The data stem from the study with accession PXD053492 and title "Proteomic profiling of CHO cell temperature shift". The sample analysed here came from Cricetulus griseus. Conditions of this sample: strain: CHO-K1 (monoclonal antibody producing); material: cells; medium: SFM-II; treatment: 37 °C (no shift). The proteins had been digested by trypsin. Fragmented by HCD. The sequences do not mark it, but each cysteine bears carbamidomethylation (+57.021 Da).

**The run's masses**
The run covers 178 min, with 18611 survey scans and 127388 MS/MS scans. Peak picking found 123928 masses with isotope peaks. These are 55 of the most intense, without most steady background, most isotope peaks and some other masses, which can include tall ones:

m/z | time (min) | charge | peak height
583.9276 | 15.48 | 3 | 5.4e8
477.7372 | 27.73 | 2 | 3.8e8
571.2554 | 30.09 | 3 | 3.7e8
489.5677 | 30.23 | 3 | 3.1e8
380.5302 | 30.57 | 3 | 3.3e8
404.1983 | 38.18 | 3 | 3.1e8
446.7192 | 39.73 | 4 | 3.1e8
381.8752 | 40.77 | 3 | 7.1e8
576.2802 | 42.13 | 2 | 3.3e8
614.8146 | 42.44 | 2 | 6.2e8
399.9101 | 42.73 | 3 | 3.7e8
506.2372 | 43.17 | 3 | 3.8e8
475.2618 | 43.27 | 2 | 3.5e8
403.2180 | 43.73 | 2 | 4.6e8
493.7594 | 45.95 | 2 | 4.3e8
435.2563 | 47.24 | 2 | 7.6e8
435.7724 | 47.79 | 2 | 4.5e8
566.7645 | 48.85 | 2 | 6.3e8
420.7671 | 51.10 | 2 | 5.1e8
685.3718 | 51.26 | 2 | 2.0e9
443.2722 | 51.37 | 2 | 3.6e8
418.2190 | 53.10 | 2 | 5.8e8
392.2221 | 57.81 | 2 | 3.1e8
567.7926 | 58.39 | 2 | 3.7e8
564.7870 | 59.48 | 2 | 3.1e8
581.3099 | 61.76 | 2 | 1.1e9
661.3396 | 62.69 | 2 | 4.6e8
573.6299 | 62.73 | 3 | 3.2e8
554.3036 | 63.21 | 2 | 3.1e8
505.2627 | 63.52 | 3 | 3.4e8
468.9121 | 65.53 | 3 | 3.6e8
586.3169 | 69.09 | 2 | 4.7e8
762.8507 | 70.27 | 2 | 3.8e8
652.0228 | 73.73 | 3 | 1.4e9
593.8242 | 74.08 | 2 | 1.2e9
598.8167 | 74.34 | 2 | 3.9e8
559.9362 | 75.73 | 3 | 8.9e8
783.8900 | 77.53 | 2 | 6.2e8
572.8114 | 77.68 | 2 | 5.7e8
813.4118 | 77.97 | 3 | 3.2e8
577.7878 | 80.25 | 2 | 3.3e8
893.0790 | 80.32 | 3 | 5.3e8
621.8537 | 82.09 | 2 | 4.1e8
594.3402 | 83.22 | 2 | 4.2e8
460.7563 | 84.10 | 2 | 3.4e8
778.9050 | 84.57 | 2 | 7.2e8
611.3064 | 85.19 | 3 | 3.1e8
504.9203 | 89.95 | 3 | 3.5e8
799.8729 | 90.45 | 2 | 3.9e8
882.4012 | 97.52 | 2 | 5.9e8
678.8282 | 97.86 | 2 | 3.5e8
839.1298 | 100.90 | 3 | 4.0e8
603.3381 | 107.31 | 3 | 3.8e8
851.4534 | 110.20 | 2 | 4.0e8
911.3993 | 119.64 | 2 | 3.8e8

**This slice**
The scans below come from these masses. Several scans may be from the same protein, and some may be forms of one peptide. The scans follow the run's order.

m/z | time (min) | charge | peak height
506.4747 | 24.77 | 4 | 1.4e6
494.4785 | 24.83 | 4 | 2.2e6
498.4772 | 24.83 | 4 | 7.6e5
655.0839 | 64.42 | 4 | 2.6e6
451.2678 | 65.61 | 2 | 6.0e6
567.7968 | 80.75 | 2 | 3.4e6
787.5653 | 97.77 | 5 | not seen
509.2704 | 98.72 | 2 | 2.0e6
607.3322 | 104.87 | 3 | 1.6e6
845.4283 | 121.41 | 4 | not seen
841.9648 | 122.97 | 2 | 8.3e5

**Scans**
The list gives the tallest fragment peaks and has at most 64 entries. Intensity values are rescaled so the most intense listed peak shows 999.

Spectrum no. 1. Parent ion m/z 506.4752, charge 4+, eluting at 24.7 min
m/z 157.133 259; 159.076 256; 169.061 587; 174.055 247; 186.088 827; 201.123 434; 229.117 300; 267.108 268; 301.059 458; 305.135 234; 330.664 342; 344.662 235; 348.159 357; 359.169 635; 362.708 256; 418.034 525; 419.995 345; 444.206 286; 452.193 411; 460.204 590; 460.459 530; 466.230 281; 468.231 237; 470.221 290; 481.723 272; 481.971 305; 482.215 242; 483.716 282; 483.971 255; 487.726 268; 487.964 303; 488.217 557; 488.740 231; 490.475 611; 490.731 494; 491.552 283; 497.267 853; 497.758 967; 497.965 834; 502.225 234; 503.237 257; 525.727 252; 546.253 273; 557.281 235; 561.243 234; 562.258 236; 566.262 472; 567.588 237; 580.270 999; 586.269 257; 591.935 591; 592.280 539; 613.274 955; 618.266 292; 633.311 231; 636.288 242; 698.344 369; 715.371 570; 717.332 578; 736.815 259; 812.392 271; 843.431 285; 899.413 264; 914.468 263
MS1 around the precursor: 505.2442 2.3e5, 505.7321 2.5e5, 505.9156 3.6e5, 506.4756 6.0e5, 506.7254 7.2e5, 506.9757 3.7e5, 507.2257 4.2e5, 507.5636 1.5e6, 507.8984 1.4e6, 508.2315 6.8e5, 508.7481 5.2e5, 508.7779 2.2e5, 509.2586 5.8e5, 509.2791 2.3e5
Best match: GQHEVHGM[Oxidation]ASANAHNTW[Dioxidation]K
Match confidence: 85%
Other candidates: other 15%
Interpreted peaks:
m/z 157.133 259 (unassigned); 159.076 256 (unassigned); 169.061 587 (b2-17); 174.055 247 (unassigned); 186.088 827 (b2); 201.123 434 (unassigned); 229.117 300 (unassigned); 267.108 268 (unassigned); 301.059 458 (unassigned); 305.135 234 (b3-18); 330.664 342 (unassigned); 344.662 235 (b6(2+)); 348.159 357 (y2-17); 359.169 635 (y5(2+)); 362.708 256 (unassigned); 418.034 525 (unassigned); 419.995 345 (unassigned); 444.206 286 (unassigned); 452.193 411 (b4); 460.204 590 (y16(4+)); 460.459 530 (y16(4+) 13C); 466.230 281 (y3); 468.231 237 (unassigned); 470.221 290 (unassigned); 481.723 272 (unassigned); 481.971 305 (unassigned); 482.215 242 (b9(2+)); 483.716 282 (unassigned); 483.971 255 (unassigned); 487.726 268 (unassigned); 487.964 303 (unassigned); 488.217 557 (unassigned); 488.740 231 (unassigned); 490.475 611 (prec-64(4+)); 490.731 494 (unassigned); 491.552 283 (y13(3+)); 497.267 853 (unassigned); 497.758 967 (unassigned); 497.965 834 (unassigned); 502.225 234 (prec-17(4+)); 503.237 257 (internal HEVH); 525.727 252 (b10(2+)); 546.253 273 (unassigned); 557.281 235 (unassigned); 561.243 234 (b11(2+)); 562.258 236 (y4-18); 566.262 472 (y10(2+)); 567.588 237 (y15(3+)); 580.270 999 (y4); 586.269 257 (unassigned); 591.935 591 (unassigned); 592.280 539 (unassigned); 613.274 955 (y16(3+)); 618.266 292 (b12(2+)); 633.311 231 (unassigned); 636.288 242 (unassigned); 698.344 369 (unassigned); 715.371 570 (unassigned); 717.332 578 (y5); 736.815 259 (y13(2+)); 812.392 271 (unassigned); 843.431 285 (unassigned); 899.413 264 (b9-64); 914.468 263 (unassigned)

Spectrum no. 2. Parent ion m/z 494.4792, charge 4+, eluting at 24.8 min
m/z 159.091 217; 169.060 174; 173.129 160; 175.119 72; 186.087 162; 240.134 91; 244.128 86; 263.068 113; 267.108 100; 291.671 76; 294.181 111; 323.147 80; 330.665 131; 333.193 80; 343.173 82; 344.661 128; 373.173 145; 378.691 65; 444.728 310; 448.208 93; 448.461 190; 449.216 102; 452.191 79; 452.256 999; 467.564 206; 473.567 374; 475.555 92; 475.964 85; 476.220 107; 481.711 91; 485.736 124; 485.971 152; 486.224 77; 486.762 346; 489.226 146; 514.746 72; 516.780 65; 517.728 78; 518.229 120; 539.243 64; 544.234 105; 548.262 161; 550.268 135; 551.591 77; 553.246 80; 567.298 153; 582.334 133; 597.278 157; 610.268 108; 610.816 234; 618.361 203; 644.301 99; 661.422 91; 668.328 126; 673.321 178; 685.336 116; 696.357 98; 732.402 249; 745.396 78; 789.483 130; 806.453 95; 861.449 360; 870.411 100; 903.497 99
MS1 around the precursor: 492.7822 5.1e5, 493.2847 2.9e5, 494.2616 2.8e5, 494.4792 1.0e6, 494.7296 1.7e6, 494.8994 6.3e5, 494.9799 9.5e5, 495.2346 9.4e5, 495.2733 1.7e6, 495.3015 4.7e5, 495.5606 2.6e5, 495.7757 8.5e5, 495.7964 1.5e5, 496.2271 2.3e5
Compared with scan 1, the neutral mass is about 47.98 Da lighter. Shared peaks include scan 1's b2, b4 and b6(2+). Moved by the same mass, divided by the ion's charge: scan 1's y13(3+) to 475.555, y15(3+) to 551.591, y16(3+) to 597.278, y16(4+) to 448.208.
Best match: GQHEVHGMASANAHNTWK
Match confidence: 99%
Other candidates: n/a
Interpreted peaks:
m/z 159.091 217 (imm W); 169.060 174 (b2-17); 173.129 160 (unassigned); 175.119 72 (unassigned); 186.087 162 (b2); 240.134 91 (unassigned); 244.128 86 (unassigned); 263.068 113 (unassigned); 267.108 100 (unassigned); 291.671 76 (unassigned); 294.181 111 (unassigned); 323.147 80 (b3); 330.665 131 (unassigned); 333.193 80 (y2); 343.173 82 (y5(2+)); 344.661 128 (b6(2+)); 373.173 145 (b7(2+)); 378.691 65 (y6(2+)); 444.728 310 (unassigned); 448.208 93 (y16(4+)); 448.461 190 (y16(4+) 13C); 449.216 102 (unassigned); 452.191 79 (b4); 452.256 999 (unassigned); 467.564 206 (unassigned); 473.567 374 (unassigned); 475.555 92 (y13(3+)); 475.964 85 (unassigned); 476.220 107 (unassigned); 481.711 91 (unassigned); 485.736 124 (unassigned); 485.971 152 (unassigned); 486.224 77 (unassigned); 486.762 346 (unassigned); 489.226 146 (unassigned); 514.746 72 (y9(2+)); 516.780 65 (unassigned); 517.728 78 (b10(2+)); 518.229 120 (unassigned); 539.243 64 (unassigned); 544.234 105 (b11-18(2+)); 548.262 161 (unassigned); 550.268 135 (y10(2+)); 551.591 77 (y15(3+)); 553.246 80 (b11(2+)); 567.298 153 (unassigned); 582.334 133 (unassigned); 597.278 157 (y16(3+)); 610.268 108 (b12(2+)); 610.816 234 (unassigned); 618.361 203 (unassigned); 644.301 99 (y12(2+)); 661.422 91 (unassigned); 668.328 126 (unassigned); 673.321 178 (unassigned); 685.336 116 (y5); 696.357 98 (unassigned); 732.402 249 (unassigned); 745.396 78 (unassigned); 789.483 130 (unassigned); 806.453 95 (unassigned); 861.449 360 (unassigned); 870.411 100 (y7); 903.497 99 (unassigned)

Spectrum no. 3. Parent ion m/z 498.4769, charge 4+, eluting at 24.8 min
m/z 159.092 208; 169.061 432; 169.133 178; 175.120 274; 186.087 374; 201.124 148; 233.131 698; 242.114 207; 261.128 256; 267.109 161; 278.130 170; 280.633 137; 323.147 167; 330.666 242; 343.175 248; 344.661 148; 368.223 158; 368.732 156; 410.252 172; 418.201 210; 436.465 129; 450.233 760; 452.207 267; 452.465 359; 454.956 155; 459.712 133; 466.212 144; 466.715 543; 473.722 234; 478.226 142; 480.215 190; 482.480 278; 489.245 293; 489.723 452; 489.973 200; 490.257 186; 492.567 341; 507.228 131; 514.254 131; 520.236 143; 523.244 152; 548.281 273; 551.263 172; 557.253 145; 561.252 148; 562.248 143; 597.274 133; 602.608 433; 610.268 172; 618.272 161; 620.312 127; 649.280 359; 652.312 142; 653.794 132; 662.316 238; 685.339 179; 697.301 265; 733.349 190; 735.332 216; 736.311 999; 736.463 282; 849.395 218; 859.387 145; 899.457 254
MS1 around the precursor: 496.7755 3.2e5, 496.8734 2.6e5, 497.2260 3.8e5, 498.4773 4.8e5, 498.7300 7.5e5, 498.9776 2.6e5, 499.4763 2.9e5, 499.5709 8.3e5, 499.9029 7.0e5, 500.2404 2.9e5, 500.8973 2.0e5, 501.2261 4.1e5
Against scan 2, this peptide measures about 15.99 Da heavier. The peaks in common include scan 2's b2, b3, b6(2+), y5 and y5(2+). Shifted by that mass, divided by the ion's charge: scan 2's b11(2+) to 561.252, b12(2+) to 618.272, y16(3+) to 602.608, y16(4+) to 452.207.
Best match: GQHEVHGM[Oxidation]ASANAHNTWK
Match confidence: 90%
Other candidates: n/a
Interpreted peaks:
m/z 159.092 208 (imm W); 169.061 432 (b2-17); 169.133 178 (unassigned); 175.120 274 (unassigned); 186.087 374 (b2); 201.124 148 (unassigned); 233.131 698 (unassigned); 242.114 207 (unassigned); 261.128 256 (unassigned); 267.109 161 (unassigned); 278.130 170 (unassigned); 280.633 137 (unassigned); 323.147 167 (b3); 330.666 242 (unassigned); 343.175 248 (y5(2+)); 344.661 148 (b6(2+)); 368.223 158 (unassigned); 368.732 156 (unassigned); 410.252 172 (unassigned); 418.201 210 (unassigned); 436.465 129 (unassigned); 450.233 760 (unassigned); 452.207 267 (y16(4+)); 452.465 359 (unassigned); 454.956 155 (unassigned); 459.712 133 (unassigned); 466.212 144 (unassigned); 466.715 543 (unassigned); 473.722 234 (unassigned); 478.226 142 (unassigned); 480.215 190 (unassigned); 482.480 278 (prec-64(4+)); 489.245 293 (unassigned); 489.723 452 (unassigned); 489.973 200 (unassigned); 490.257 186 (unassigned); 492.567 341 (unassigned); 507.228 131 (unassigned); 514.254 131 (unassigned); 520.236 143 (unassigned); 523.244 152 (unassigned); 548.281 273 (y4); 551.263 172 (b5); 557.253 145 (unassigned); 561.252 148 (b11(2+)); 562.248 143 (unassigned); 597.274 133 (unassigned); 602.608 433 (y16(3+)); 610.268 172 (unassigned); 618.272 161 (b12(2+)); 620.312 127 (unassigned); 649.280 359 (unassigned); 652.312 142 (unassigned); 653.794 132 (b13(2+)); 662.316 238 (unassigned); 685.339 179 (y5); 697.301 265 (unassigned); 733.349 190 (unassigned); 735.332 216 (unassigned); 736.311 999 (unassigned); 736.463 282 (unassigned); 849.395 218 (unassigned); 859.387 145 (unassigned); 899.457 254 (unassigned)

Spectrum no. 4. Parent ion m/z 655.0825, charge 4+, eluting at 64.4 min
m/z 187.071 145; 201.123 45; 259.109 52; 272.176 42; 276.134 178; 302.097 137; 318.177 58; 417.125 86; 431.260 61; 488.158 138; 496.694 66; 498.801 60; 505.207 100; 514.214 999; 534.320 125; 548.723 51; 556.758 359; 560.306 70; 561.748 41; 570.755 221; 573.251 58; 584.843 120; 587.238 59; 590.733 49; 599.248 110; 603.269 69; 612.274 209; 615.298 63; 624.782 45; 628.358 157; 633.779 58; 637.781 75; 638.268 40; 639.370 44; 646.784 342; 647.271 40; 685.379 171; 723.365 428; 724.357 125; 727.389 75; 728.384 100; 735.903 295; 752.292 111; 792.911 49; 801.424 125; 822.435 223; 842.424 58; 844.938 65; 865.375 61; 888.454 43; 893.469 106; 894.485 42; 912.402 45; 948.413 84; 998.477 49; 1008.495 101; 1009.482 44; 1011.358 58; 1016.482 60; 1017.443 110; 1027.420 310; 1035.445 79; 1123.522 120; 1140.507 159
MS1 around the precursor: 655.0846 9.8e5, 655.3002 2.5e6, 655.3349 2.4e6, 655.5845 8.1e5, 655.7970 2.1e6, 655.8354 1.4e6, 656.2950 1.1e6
Best match: KLEEDINSSMTNSTAASRPPVTLR
Match confidence: 90%
Other candidates: n/a
Interpreted peaks:
m/z 187.071 145 (unassigned); 201.123 45 (unassigned); 259.109 52 (unassigned); 272.176 42 (unassigned); 276.134 178 (unassigned); 302.097 137 (unassigned); 318.177 58 (unassigned); 417.125 86 (unassigned); 431.260 61 (unassigned); 488.158 138 (unassigned); 496.694 66 (unassigned); 498.801 60 (y9(2+)); 505.207 100 (unassigned); 514.214 999 (unassigned); 534.320 125 (y10(2+)); 548.723 51 (unassigned); 556.758 359 (unassigned); 560.306 70 (unassigned); 561.748 41 (unassigned); 570.755 221 (unassigned); 573.251 58 (unassigned); 584.843 120 (y11(2+)); 587.238 59 (unassigned); 590.733 49 (unassigned); 599.248 110 (unassigned); 603.269 69 (unassigned); 612.274 209 (unassigned); 615.298 63 (b5); 624.782 45 (unassigned); 628.358 157 (y12(2+)); 633.779 58 (unassigned); 637.781 75 (unassigned); 638.268 40 (unassigned); 639.370 44 (unassigned); 646.784 342 (unassigned); 647.271 40 (unassigned); 685.379 171 (y13(2+)); 723.365 428 (unassigned); 724.357 125 (unassigned); 727.389 75 (y14-17(2+)); 728.384 100 (b6); 735.903 295 (y14(2+)); 752.292 111 (unassigned); 792.911 49 (y15-17(2+)); 801.424 125 (y15(2+)); 822.435 223 (unassigned); 842.424 58 (b7); 844.938 65 (y16(2+)); 865.375 61 (unassigned); 888.454 43 (y17(2+)); 893.469 106 (unassigned); 894.485 42 (unassigned); 912.402 45 (unassigned); 948.413 84 (unassigned); 998.477 49 (b9-18); 1008.495 101 (unassigned); 1009.482 44 (unassigned); 1011.358 58 (unassigned); 1016.482 60 (b9); 1017.443 110 (unassigned); 1027.420 310 (unassigned); 1035.445 79 (unassigned); 1123.522 120 (unassigned); 1140.507 159 (unassigned)

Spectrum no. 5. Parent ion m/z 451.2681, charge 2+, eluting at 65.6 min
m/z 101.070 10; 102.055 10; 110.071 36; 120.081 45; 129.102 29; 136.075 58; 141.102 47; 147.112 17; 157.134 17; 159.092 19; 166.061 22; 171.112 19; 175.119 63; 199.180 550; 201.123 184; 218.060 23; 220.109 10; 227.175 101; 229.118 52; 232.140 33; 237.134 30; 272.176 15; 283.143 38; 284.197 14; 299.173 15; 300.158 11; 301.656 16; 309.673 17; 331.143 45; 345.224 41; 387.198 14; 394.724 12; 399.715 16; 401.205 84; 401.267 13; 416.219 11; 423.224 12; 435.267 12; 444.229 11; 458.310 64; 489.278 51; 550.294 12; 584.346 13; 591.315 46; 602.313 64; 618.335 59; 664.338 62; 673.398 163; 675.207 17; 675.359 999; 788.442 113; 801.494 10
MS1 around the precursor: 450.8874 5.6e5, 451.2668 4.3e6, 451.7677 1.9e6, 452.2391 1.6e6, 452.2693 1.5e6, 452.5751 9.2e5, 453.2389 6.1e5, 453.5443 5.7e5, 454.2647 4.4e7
Best match: LIGCIIGR
Match confidence: 98%
Other candidates: n/a
Interpreted peaks:
m/z 101.070 10 (unassigned); 102.055 10 (unassigned); 110.071 36 (unassigned); 120.081 45 (unassigned); 129.102 29 (unassigned); 136.075 58 (unassigned); 141.102 47 (unassigned); 147.112 17 (unassigned); 157.134 17 (unassigned); 159.092 19 (unassigned); 166.061 22 (unassigned); 171.112 19 (internal IG); 175.119 63 (y1); 199.180 550 (a2); 201.123 184 (unassigned); 218.060 23 (internal GC); 220.109 10 (unassigned); 227.175 101 (b2); 229.118 52 (unassigned); 232.140 33 (y2); 237.134 30 (unassigned); 272.176 15 (unassigned); 283.143 38 (unassigned); 284.197 14 (b3); 299.173 15 (unassigned); 300.158 11 (unassigned); 301.656 16 (unassigned); 309.673 17 (y5(2+)); 331.143 45 (internal IGC); 345.224 41 (y3); 387.198 14 (unassigned); 394.724 12 (y7(2+)); 399.715 16 (unassigned); 401.205 84 (unassigned); 401.267 13 (unassigned); 416.219 11 (unassigned); 423.224 12 (unassigned); 435.267 12 (unassigned); 444.229 11 (b4); 458.310 64 (y4); 489.278 51 (unassigned); 550.294 12 (unassigned); 584.346 13 (unassigned); 591.315 46 (unassigned); 602.313 64 (unassigned); 618.335 59 (y5); 664.338 62 (unassigned); 673.398 163 (unassigned); 675.207 17 (unassigned); 675.359 999 (y6); 788.442 113 (y7); 801.494 10 (unassigned)

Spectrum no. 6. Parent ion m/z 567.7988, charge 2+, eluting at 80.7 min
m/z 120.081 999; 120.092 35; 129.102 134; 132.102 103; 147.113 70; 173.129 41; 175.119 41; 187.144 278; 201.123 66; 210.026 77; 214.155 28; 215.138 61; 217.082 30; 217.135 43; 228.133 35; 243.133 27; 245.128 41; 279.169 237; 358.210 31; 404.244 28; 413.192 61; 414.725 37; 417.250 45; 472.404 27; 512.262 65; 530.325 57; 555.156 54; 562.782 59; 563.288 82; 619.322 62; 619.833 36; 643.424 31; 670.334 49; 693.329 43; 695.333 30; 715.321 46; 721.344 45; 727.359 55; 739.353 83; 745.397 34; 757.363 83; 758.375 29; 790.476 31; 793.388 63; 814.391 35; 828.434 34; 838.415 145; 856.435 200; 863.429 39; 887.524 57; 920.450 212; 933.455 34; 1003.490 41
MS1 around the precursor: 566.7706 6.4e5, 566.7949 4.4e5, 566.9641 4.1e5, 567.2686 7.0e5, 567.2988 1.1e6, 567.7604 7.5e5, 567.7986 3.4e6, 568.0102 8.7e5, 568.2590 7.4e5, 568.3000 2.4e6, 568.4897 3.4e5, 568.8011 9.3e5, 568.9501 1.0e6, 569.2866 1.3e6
Best match: FQHVGTSVFL
Match confidence: 99%
Other candidates: n/a
Interpreted peaks:
m/z 120.081 999 (imm F); 120.092 35 (unassigned); 129.102 134 (unassigned); 132.102 103 (y1); 147.113 70 (unassigned); 173.129 41 (unassigned); 175.119 41 (unassigned); 187.144 278 (unassigned); 201.123 66 (unassigned); 210.026 77 (unassigned); 214.155 28 (unassigned); 215.138 61 (unassigned); 217.082 30 (unassigned); 217.135 43 (unassigned); 228.133 35 (unassigned); 243.133 27 (unassigned); 245.128 41 (unassigned); 279.169 237 (y2); 358.210 31 (unassigned); 404.244 28 (unassigned); 413.192 61 (b3); 414.725 37 (unassigned); 417.250 45 (unassigned); 472.404 27 (unassigned); 512.262 65 (b4); 530.325 57 (unassigned); 555.156 54 (unassigned); 562.782 59 (unassigned); 563.288 82 (unassigned); 619.322 62 (unassigned); 619.833 36 (unassigned); 643.424 31 (unassigned); 670.334 49 (b6); 693.329 43 (unassigned); 695.333 30 (unassigned); 715.321 46 (unassigned); 721.344 45 (unassigned); 727.359 55 (unassigned); 739.353 83 (b7-18); 745.397 34 (unassigned); 757.363 83 (b7); 758.375 29 (unassigned); 790.476 31 (unassigned); 793.388 63 (unassigned); 814.391 35 (unassigned); 828.434 34 (a8); 838.415 145 (b8-18); 856.435 200 (b8); 863.429 39 (unassigned); 887.524 57 (unassigned); 920.450 212 (unassigned); 933.455 34 (unassigned); 1003.490 41 (b9)

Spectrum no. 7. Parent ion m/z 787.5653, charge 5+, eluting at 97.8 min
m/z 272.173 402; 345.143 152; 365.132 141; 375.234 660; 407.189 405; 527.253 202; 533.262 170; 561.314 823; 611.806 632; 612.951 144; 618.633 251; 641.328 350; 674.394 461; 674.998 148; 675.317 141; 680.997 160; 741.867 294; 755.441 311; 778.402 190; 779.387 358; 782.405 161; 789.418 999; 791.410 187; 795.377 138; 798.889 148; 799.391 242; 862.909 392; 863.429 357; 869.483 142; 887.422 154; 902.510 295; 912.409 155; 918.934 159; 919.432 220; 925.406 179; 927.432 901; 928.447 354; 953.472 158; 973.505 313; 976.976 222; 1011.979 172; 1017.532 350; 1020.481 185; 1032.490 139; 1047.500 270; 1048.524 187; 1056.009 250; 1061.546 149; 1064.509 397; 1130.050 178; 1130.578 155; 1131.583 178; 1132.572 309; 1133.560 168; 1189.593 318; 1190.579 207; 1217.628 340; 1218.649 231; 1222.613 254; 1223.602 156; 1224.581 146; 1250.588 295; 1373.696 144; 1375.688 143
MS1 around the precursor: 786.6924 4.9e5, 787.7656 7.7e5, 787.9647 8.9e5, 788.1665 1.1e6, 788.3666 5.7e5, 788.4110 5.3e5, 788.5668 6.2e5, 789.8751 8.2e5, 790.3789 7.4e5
Best match: NLHTHHFPSPLSNNQEVSAFGEDGEGDDLDLWTVR
Match confidence: 99%
Other candidates: n/a
Interpreted peaks:
m/z 272.173 402 (unassigned); 345.143 152 (unassigned); 365.132 141 (unassigned); 375.234 660 (y3); 407.189 405 (unassigned); 527.253 202 (b9-18(2+)); 533.262 170 (unassigned); 561.314 823 (y4); 611.806 632 (unassigned); 612.951 144 (unassigned); 618.633 251 (b16(3+)); 641.328 350 (b11(2+)); 674.394 461 (y5); 674.998 148 (unassigned); 675.317 141 (unassigned); 680.997 160 (unassigned); 741.867 294 (b13(2+)); 755.441 311 (unassigned); 778.402 190 (unassigned); 779.387 358 (unassigned); 782.405 161 (unassigned); 789.418 999 (y6); 791.410 187 (unassigned); 795.377 138 (unassigned); 798.889 148 (b14(2+)); 799.391 242 (b14(2+) 13C); 862.909 392 (b15(2+)); 863.429 357 (unassigned); 869.483 142 (unassigned); 887.422 154 (b7); 902.510 295 (y7); 912.409 155 (y16(2+)); 918.934 159 (b16-17(2+)); 919.432 220 (b16-17(2+) 13C); 925.406 179 (unassigned); 927.432 901 (b16(2+)); 928.447 354 (unassigned); 953.472 158 (unassigned); 973.505 313 (unassigned); 976.976 222 (b17(2+)); 1011.979 172 (b18-17(2+)); 1017.532 350 (y8); 1020.481 185 (b18(2+)); 1032.490 139 (unassigned); 1047.500 270 (b19-17(2+)); 1048.524 187 (unassigned); 1056.009 250 (b19(2+)); 1061.546 149 (unassigned); 1064.509 397 (unassigned); 1130.050 178 (unassigned); 1130.578 155 (unassigned); 1131.583 178 (unassigned); 1132.572 309 (y9); 1133.560 168 (unassigned); 1189.593 318 (y10); 1190.579 207 (unassigned); 1217.628 340 (unassigned); 1218.649 231 (unassigned); 1222.613 254 (unassigned); 1223.602 156 (unassigned); 1224.581 146 (unassigned); 1250.588 295 (unassigned); 1373.696 144 (unassigned); 1375.688 143 (unassigned)

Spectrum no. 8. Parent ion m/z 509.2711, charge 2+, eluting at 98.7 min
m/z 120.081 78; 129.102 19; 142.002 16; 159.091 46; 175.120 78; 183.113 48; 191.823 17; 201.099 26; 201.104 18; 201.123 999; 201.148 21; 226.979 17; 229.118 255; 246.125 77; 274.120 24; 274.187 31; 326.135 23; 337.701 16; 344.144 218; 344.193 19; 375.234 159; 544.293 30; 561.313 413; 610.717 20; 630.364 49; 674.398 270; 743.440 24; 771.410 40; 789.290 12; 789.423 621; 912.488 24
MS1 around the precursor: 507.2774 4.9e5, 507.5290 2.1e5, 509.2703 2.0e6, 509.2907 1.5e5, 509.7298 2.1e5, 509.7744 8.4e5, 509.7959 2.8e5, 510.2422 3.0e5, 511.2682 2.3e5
Against scan 7, the neutral mass is about 2916.26 Da lighter. The peaks in common include that scan's y3, y4, y5 and y6.
Best match: DLDLWTVR
Match confidence: 99%
Other candidates: n/a
Interpreted peaks:
m/z 120.081 78 (unassigned); 129.102 19 (unassigned); 142.002 16 (unassigned); 159.091 46 (imm W); 175.120 78 (y1); 183.113 48 (unassigned); 191.823 17 (unassigned); 201.099 26 (unassigned); 201.104 18 (unassigned); 201.123 999 (a2); 201.148 21 (unassigned); 226.979 17 (unassigned); 229.118 255 (b2); 246.125 77 (unassigned); 274.120 24 (unassigned); 274.187 31 (y2); 326.135 23 (b3-18); 337.701 16 (y5(2+)); 344.144 218 (b3); 344.193 19 (unassigned); 375.234 159 (y3); 544.293 30 (unassigned); 561.313 413 (y4); 610.717 20 (unassigned); 630.364 49 (unassigned); 674.398 270 (y5); 743.440 24 (unassigned); 771.410 40 (y6-18); 789.290 12 (unassigned); 789.423 621 (y6); 912.488 24 (unassigned)

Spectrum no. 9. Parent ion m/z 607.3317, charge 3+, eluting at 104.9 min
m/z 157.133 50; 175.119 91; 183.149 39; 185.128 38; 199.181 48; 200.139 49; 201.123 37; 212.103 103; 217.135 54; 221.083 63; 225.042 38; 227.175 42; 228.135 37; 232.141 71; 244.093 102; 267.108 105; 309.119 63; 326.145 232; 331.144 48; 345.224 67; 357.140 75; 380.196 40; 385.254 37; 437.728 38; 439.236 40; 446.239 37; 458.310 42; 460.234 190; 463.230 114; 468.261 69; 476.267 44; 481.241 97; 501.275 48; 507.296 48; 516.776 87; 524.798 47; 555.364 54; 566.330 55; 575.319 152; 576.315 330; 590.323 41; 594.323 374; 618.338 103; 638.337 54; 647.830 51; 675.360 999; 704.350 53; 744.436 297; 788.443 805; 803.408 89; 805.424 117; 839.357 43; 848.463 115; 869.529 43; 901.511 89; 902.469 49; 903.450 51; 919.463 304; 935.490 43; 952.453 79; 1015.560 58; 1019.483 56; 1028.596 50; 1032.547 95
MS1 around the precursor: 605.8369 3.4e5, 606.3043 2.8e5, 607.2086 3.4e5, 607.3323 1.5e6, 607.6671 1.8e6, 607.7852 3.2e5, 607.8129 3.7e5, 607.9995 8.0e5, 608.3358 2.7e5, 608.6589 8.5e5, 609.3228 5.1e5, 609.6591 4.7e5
Relative to scan 5, this peptide measures about 918.45 Da heavier. Shared peaks include scan 5's y1, y2, y3, y4, y5, y6 and y7.
Best match: HELTIPNNLIGCIIGR
Match confidence: 99%
Other candidates: n/a
Interpreted peaks:
m/z 157.133 50 (unassigned); 175.119 91 (y1); 183.149 39 (unassigned); 185.128 38 (unassigned); 199.181 48 (internal LI-28); 200.139 49 (internal NL-28); 201.123 37 (unassigned); 212.103 103 (internal PN); 217.135 54 (unassigned); 221.083 63 (unassigned); 225.042 38 (unassigned); 227.175 42 (internal LI); 228.135 37 (internal NL); 232.141 71 (y2); 244.093 102 (unassigned); 267.108 105 (b2); 309.119 63 (unassigned); 326.145 232 (internal PNN); 331.144 48 (internal IGC); 345.224 67 (y3); 357.140 75 (unassigned); 380.196 40 (b3); 385.254 37 (unassigned); 437.728 38 (unassigned); 439.236 40 (unassigned); 446.239 37 (unassigned); 458.310 42 (y4); 460.234 190 (b8(2+)); 463.230 114 (b4-18); 468.261 69 (unassigned); 476.267 44 (unassigned); 481.241 97 (b4); 501.275 48 (unassigned); 507.296 48 (unassigned); 516.776 87 (b9(2+)); 524.798 47 (unassigned); 555.364 54 (unassigned); 566.330 55 (a5); 575.319 152 (unassigned); 576.315 330 (b5-18); 590.323 41 (unassigned); 594.323 374 (b5); 618.338 103 (y5); 638.337 54 (unassigned); 647.830 51 (unassigned); 675.360 999 (y6); 704.350 53 (unassigned); 744.436 297 (unassigned); 788.443 805 (y7); 803.408 89 (unassigned); 805.424 117 (b7); 839.357 43 (unassigned); 848.463 115 (unassigned); 869.529 43 (unassigned); 901.511 89 (unassigned); 902.469 49 (unassigned); 903.450 51 (unassigned); 919.463 304 (b8); 935.490 43 (unassigned); 952.453 79 (unassigned); 1015.560 58 (unassigned); 1019.483 56 (unassigned); 1028.596 50 (unassigned); 1032.547 95 (b9)

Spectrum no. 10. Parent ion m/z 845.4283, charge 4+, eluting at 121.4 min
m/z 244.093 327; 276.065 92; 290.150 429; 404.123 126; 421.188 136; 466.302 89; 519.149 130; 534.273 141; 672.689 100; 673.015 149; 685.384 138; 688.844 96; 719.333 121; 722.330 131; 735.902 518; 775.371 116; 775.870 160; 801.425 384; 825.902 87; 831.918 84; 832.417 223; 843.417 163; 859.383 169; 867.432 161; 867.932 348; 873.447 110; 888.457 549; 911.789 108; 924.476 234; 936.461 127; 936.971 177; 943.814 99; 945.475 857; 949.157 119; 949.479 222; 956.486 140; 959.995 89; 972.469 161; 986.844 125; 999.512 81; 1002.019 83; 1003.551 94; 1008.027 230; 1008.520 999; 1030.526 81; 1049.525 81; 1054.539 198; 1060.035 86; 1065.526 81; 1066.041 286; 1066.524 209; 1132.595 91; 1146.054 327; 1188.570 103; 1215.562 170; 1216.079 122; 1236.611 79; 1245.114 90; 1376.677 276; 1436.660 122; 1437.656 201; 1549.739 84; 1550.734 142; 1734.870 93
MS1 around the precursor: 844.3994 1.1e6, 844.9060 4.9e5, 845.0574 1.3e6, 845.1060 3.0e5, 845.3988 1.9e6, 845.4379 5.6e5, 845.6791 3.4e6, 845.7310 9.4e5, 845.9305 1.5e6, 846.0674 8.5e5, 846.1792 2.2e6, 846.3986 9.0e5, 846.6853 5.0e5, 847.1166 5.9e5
Compared with scan 4, this peptide measures about 761.38 Da heavier. Recurring here: scan 4's y13(2+), y14(2+), y15(2+) and y17(2+). Moved by the same mass: scan 4's b5 to 1376.677 (b12 here).
Best match: AFAMIIDKLEEDINSSMTNSTAASRPPVTLR
Match confidence: 90%
Other candidates: n/a
Interpreted peaks:
m/z 244.093 327 (unassigned); 276.065 92 (unassigned); 290.150 429 (b3); 404.123 126 (unassigned); 421.188 136 (b4); 466.302 89 (unassigned); 519.149 130 (unassigned); 534.273 141 (b5); 672.689 100 (unassigned); 673.015 149 (unassigned); 685.384 138 (y13(2+)); 688.844 96 (b12(2+)); 719.333 121 (unassigned); 722.330 131 (unassigned); 735.902 518 (y14(2+)); 775.371 116 (unassigned); 775.870 160 (unassigned); 801.425 384 (y15(2+)); 825.902 87 (unassigned); 831.918 84 (unassigned); 832.417 223 (unassigned); 843.417 163 (unassigned); 859.383 169 (unassigned); 867.432 161 (unassigned); 867.932 348 (unassigned); 873.447 110 (b8-17); 888.457 549 (y17(2+)); 911.789 108 (unassigned); 924.476 234 (unassigned); 936.461 127 (y18-18(2+)); 936.971 177 (y18-17(2+)); 943.814 99 (unassigned); 945.475 857 (y18(2+)); 949.157 119 (y26(3+)); 949.479 222 (unassigned); 956.486 140 (unassigned); 959.995 89 (unassigned); 972.469 161 (unassigned); 986.844 125 (y27(3+)); 999.512 81 (unassigned); 1002.019 83 (y19(2+)); 1003.551 94 (b9); 1008.027 230 (unassigned); 1008.520 999 (unassigned); 1030.526 81 (y28(3+)); 1049.525 81 (unassigned); 1054.539 198 (unassigned); 1060.035 86 (unassigned); 1065.526 81 (unassigned); 1066.041 286 (unassigned); 1066.524 209 (unassigned); 1132.595 91 (b10); 1146.054 327 (unassigned); 1188.570 103 (y22(2+)); 1215.562 170 (unassigned); 1216.079 122 (unassigned); 1236.611 79 (y23-17(2+)); 1245.114 90 (y23(2+)); 1376.677 276 (b12); 1436.660 122 (unassigned); 1437.656 201 (unassigned); 1549.739 84 (unassigned); 1550.734 142 (unassigned); 1734.870 93 (unassigned)
Apparently also in the isolation window: NECDPALALLSDYVLHNSNTMR (3+, m/z 845.06): b2 244.093, b3 404.123, b4 519.149, y7 859.383, y8 972.469, y12 1436.660, y13 1549.739

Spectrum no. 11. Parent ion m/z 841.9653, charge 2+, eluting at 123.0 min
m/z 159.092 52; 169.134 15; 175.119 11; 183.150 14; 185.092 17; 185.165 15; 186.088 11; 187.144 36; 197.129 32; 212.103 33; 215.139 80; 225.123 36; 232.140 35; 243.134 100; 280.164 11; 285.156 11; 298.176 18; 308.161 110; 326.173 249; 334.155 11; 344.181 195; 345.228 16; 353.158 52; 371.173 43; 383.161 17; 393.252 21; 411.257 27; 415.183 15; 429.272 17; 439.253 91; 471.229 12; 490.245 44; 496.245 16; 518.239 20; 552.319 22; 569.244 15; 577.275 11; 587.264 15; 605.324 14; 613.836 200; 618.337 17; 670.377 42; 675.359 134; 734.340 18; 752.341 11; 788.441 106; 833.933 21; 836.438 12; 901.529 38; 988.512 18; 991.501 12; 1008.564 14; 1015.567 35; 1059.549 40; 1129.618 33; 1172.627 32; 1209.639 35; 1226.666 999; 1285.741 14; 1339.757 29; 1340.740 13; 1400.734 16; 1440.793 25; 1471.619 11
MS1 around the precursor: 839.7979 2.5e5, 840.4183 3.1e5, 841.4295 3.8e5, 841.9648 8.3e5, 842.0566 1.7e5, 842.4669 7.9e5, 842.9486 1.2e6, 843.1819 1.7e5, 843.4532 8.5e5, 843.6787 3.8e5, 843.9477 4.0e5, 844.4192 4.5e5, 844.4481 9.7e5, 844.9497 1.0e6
Relative to scan 9, the neutral mass is about 137.06 Da lighter. The peaks in common include that scan's y1, y2, y3, y5, y6 and y7. Moved by the same mass: that scan's b3 to 243.134 (b2 here), b4 to 344.181 (b3 here).
Best match: ELTIPNNLIGCIIGR
Match confidence: 99%
Other candidates: n/a
Interpreted peaks:
m/z 159.092 52 (unassigned); 169.134 15 (unassigned); 175.119 11 (y1); 183.150 14 (unassigned); 185.092 17 (unassigned); 185.165 15 (unassigned); 186.088 11 (unassigned); 187.144 36 (unassigned); 197.129 32 (unassigned); 212.103 33 (internal PN); 215.139 80 (a2); 225.123 36 (b2-18); 232.140 35 (y2); 243.134 100 (b2); 280.164 11 (unassigned); 285.156 11 (unassigned); 298.176 18 (unassigned); 308.161 110 (unassigned); 326.173 249 (b3-18); 334.155 11 (unassigned); 344.181 195 (b3); 345.228 16 (y3); 353.158 52 (unassigned); 371.173 43 (unassigned); 383.161 17 (unassigned); 393.252 21 (unassigned); 411.257 27 (unassigned); 415.183 15 (unassigned); 429.272 17 (unassigned); 439.253 91 (b4-18); 471.229 12 (unassigned); 490.245 44 (unassigned); 496.245 16 (unassigned); 518.239 20 (unassigned); 552.319 22 (unassigned); 569.244 15 (unassigned); 577.275 11 (unassigned); 587.264 15 (unassigned); 605.324 14 (y11-17(2+)); 613.836 200 (y11(2+)); 618.337 17 (y5); 670.377 42 (y12(2+)); 675.359 134 (y6); 734.340 18 (unassigned); 752.341 11 (unassigned); 788.441 106 (y7); 833.933 21 (unassigned); 836.438 12 (unassigned); 901.529 38 (y8); 988.512 18 (unassigned); 991.501 12 (unassigned); 1008.564 14 (b9); 1015.567 35 (y9); 1059.549 40 (unassigned); 1129.618 33 (y10); 1172.627 32 (unassigned); 1209.639 35 (y11-17); 1226.666 999 (y11); 1285.741 14 (unassigned); 1339.757 29 (y12); 1340.740 13 (unassigned); 1400.734 16 (unassigned); 1440.793 25 (y13); 1471.619 11 (unassigned)

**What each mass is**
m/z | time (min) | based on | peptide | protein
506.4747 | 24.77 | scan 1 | GQHEVHGM[Oxidation]ASANAHNTW[Dioxidation]K | Sdf2l1
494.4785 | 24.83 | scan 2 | GQHEVHGMASANAHNTWK | Sdf2l1
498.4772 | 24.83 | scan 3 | GQHEVHGM[Oxidation]ASANAHNTWK | Sdf2l1
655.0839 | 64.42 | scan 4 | KLEEDINSSMTNSTAASRPPVTLR | Pcbp1
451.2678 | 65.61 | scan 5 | LIGCIIGR | Pcbp1
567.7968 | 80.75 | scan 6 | FQHVGTSVFL | Sdf2l1
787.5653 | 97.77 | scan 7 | NLHTHHFPSPLSNNQEVSAFGEDGEGDDLDLWTVR | Sdf2l1
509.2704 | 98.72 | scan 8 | DLDLWTVR | Sdf2l1
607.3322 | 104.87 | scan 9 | HELTIPNNLIGCIIGR | Pcbp1
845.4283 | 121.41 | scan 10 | AFAMIIDKLEEDINSSMTNSTAASRPPVTLR | Pcbp1
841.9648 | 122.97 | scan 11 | ELTIPNNLIGCIIGR | Pcbp1

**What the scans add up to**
- Scans 1, 2, 3, 6, 7 and 8: 4 peptides of Stromal cell-derived factor 2-like 1 (Sdf2l1, A0A8C2MYW4). These scans cover residues 113-147, 161-170 and 183-200 of its 220 residues.
- Scans 4, 5, 9, 10 and 11: 5 peptides of Poly(rC)-binding protein 1 (Pcbp1, G3HXL1). These scans cover residues 71-101 and 282-297 of its 356 residues.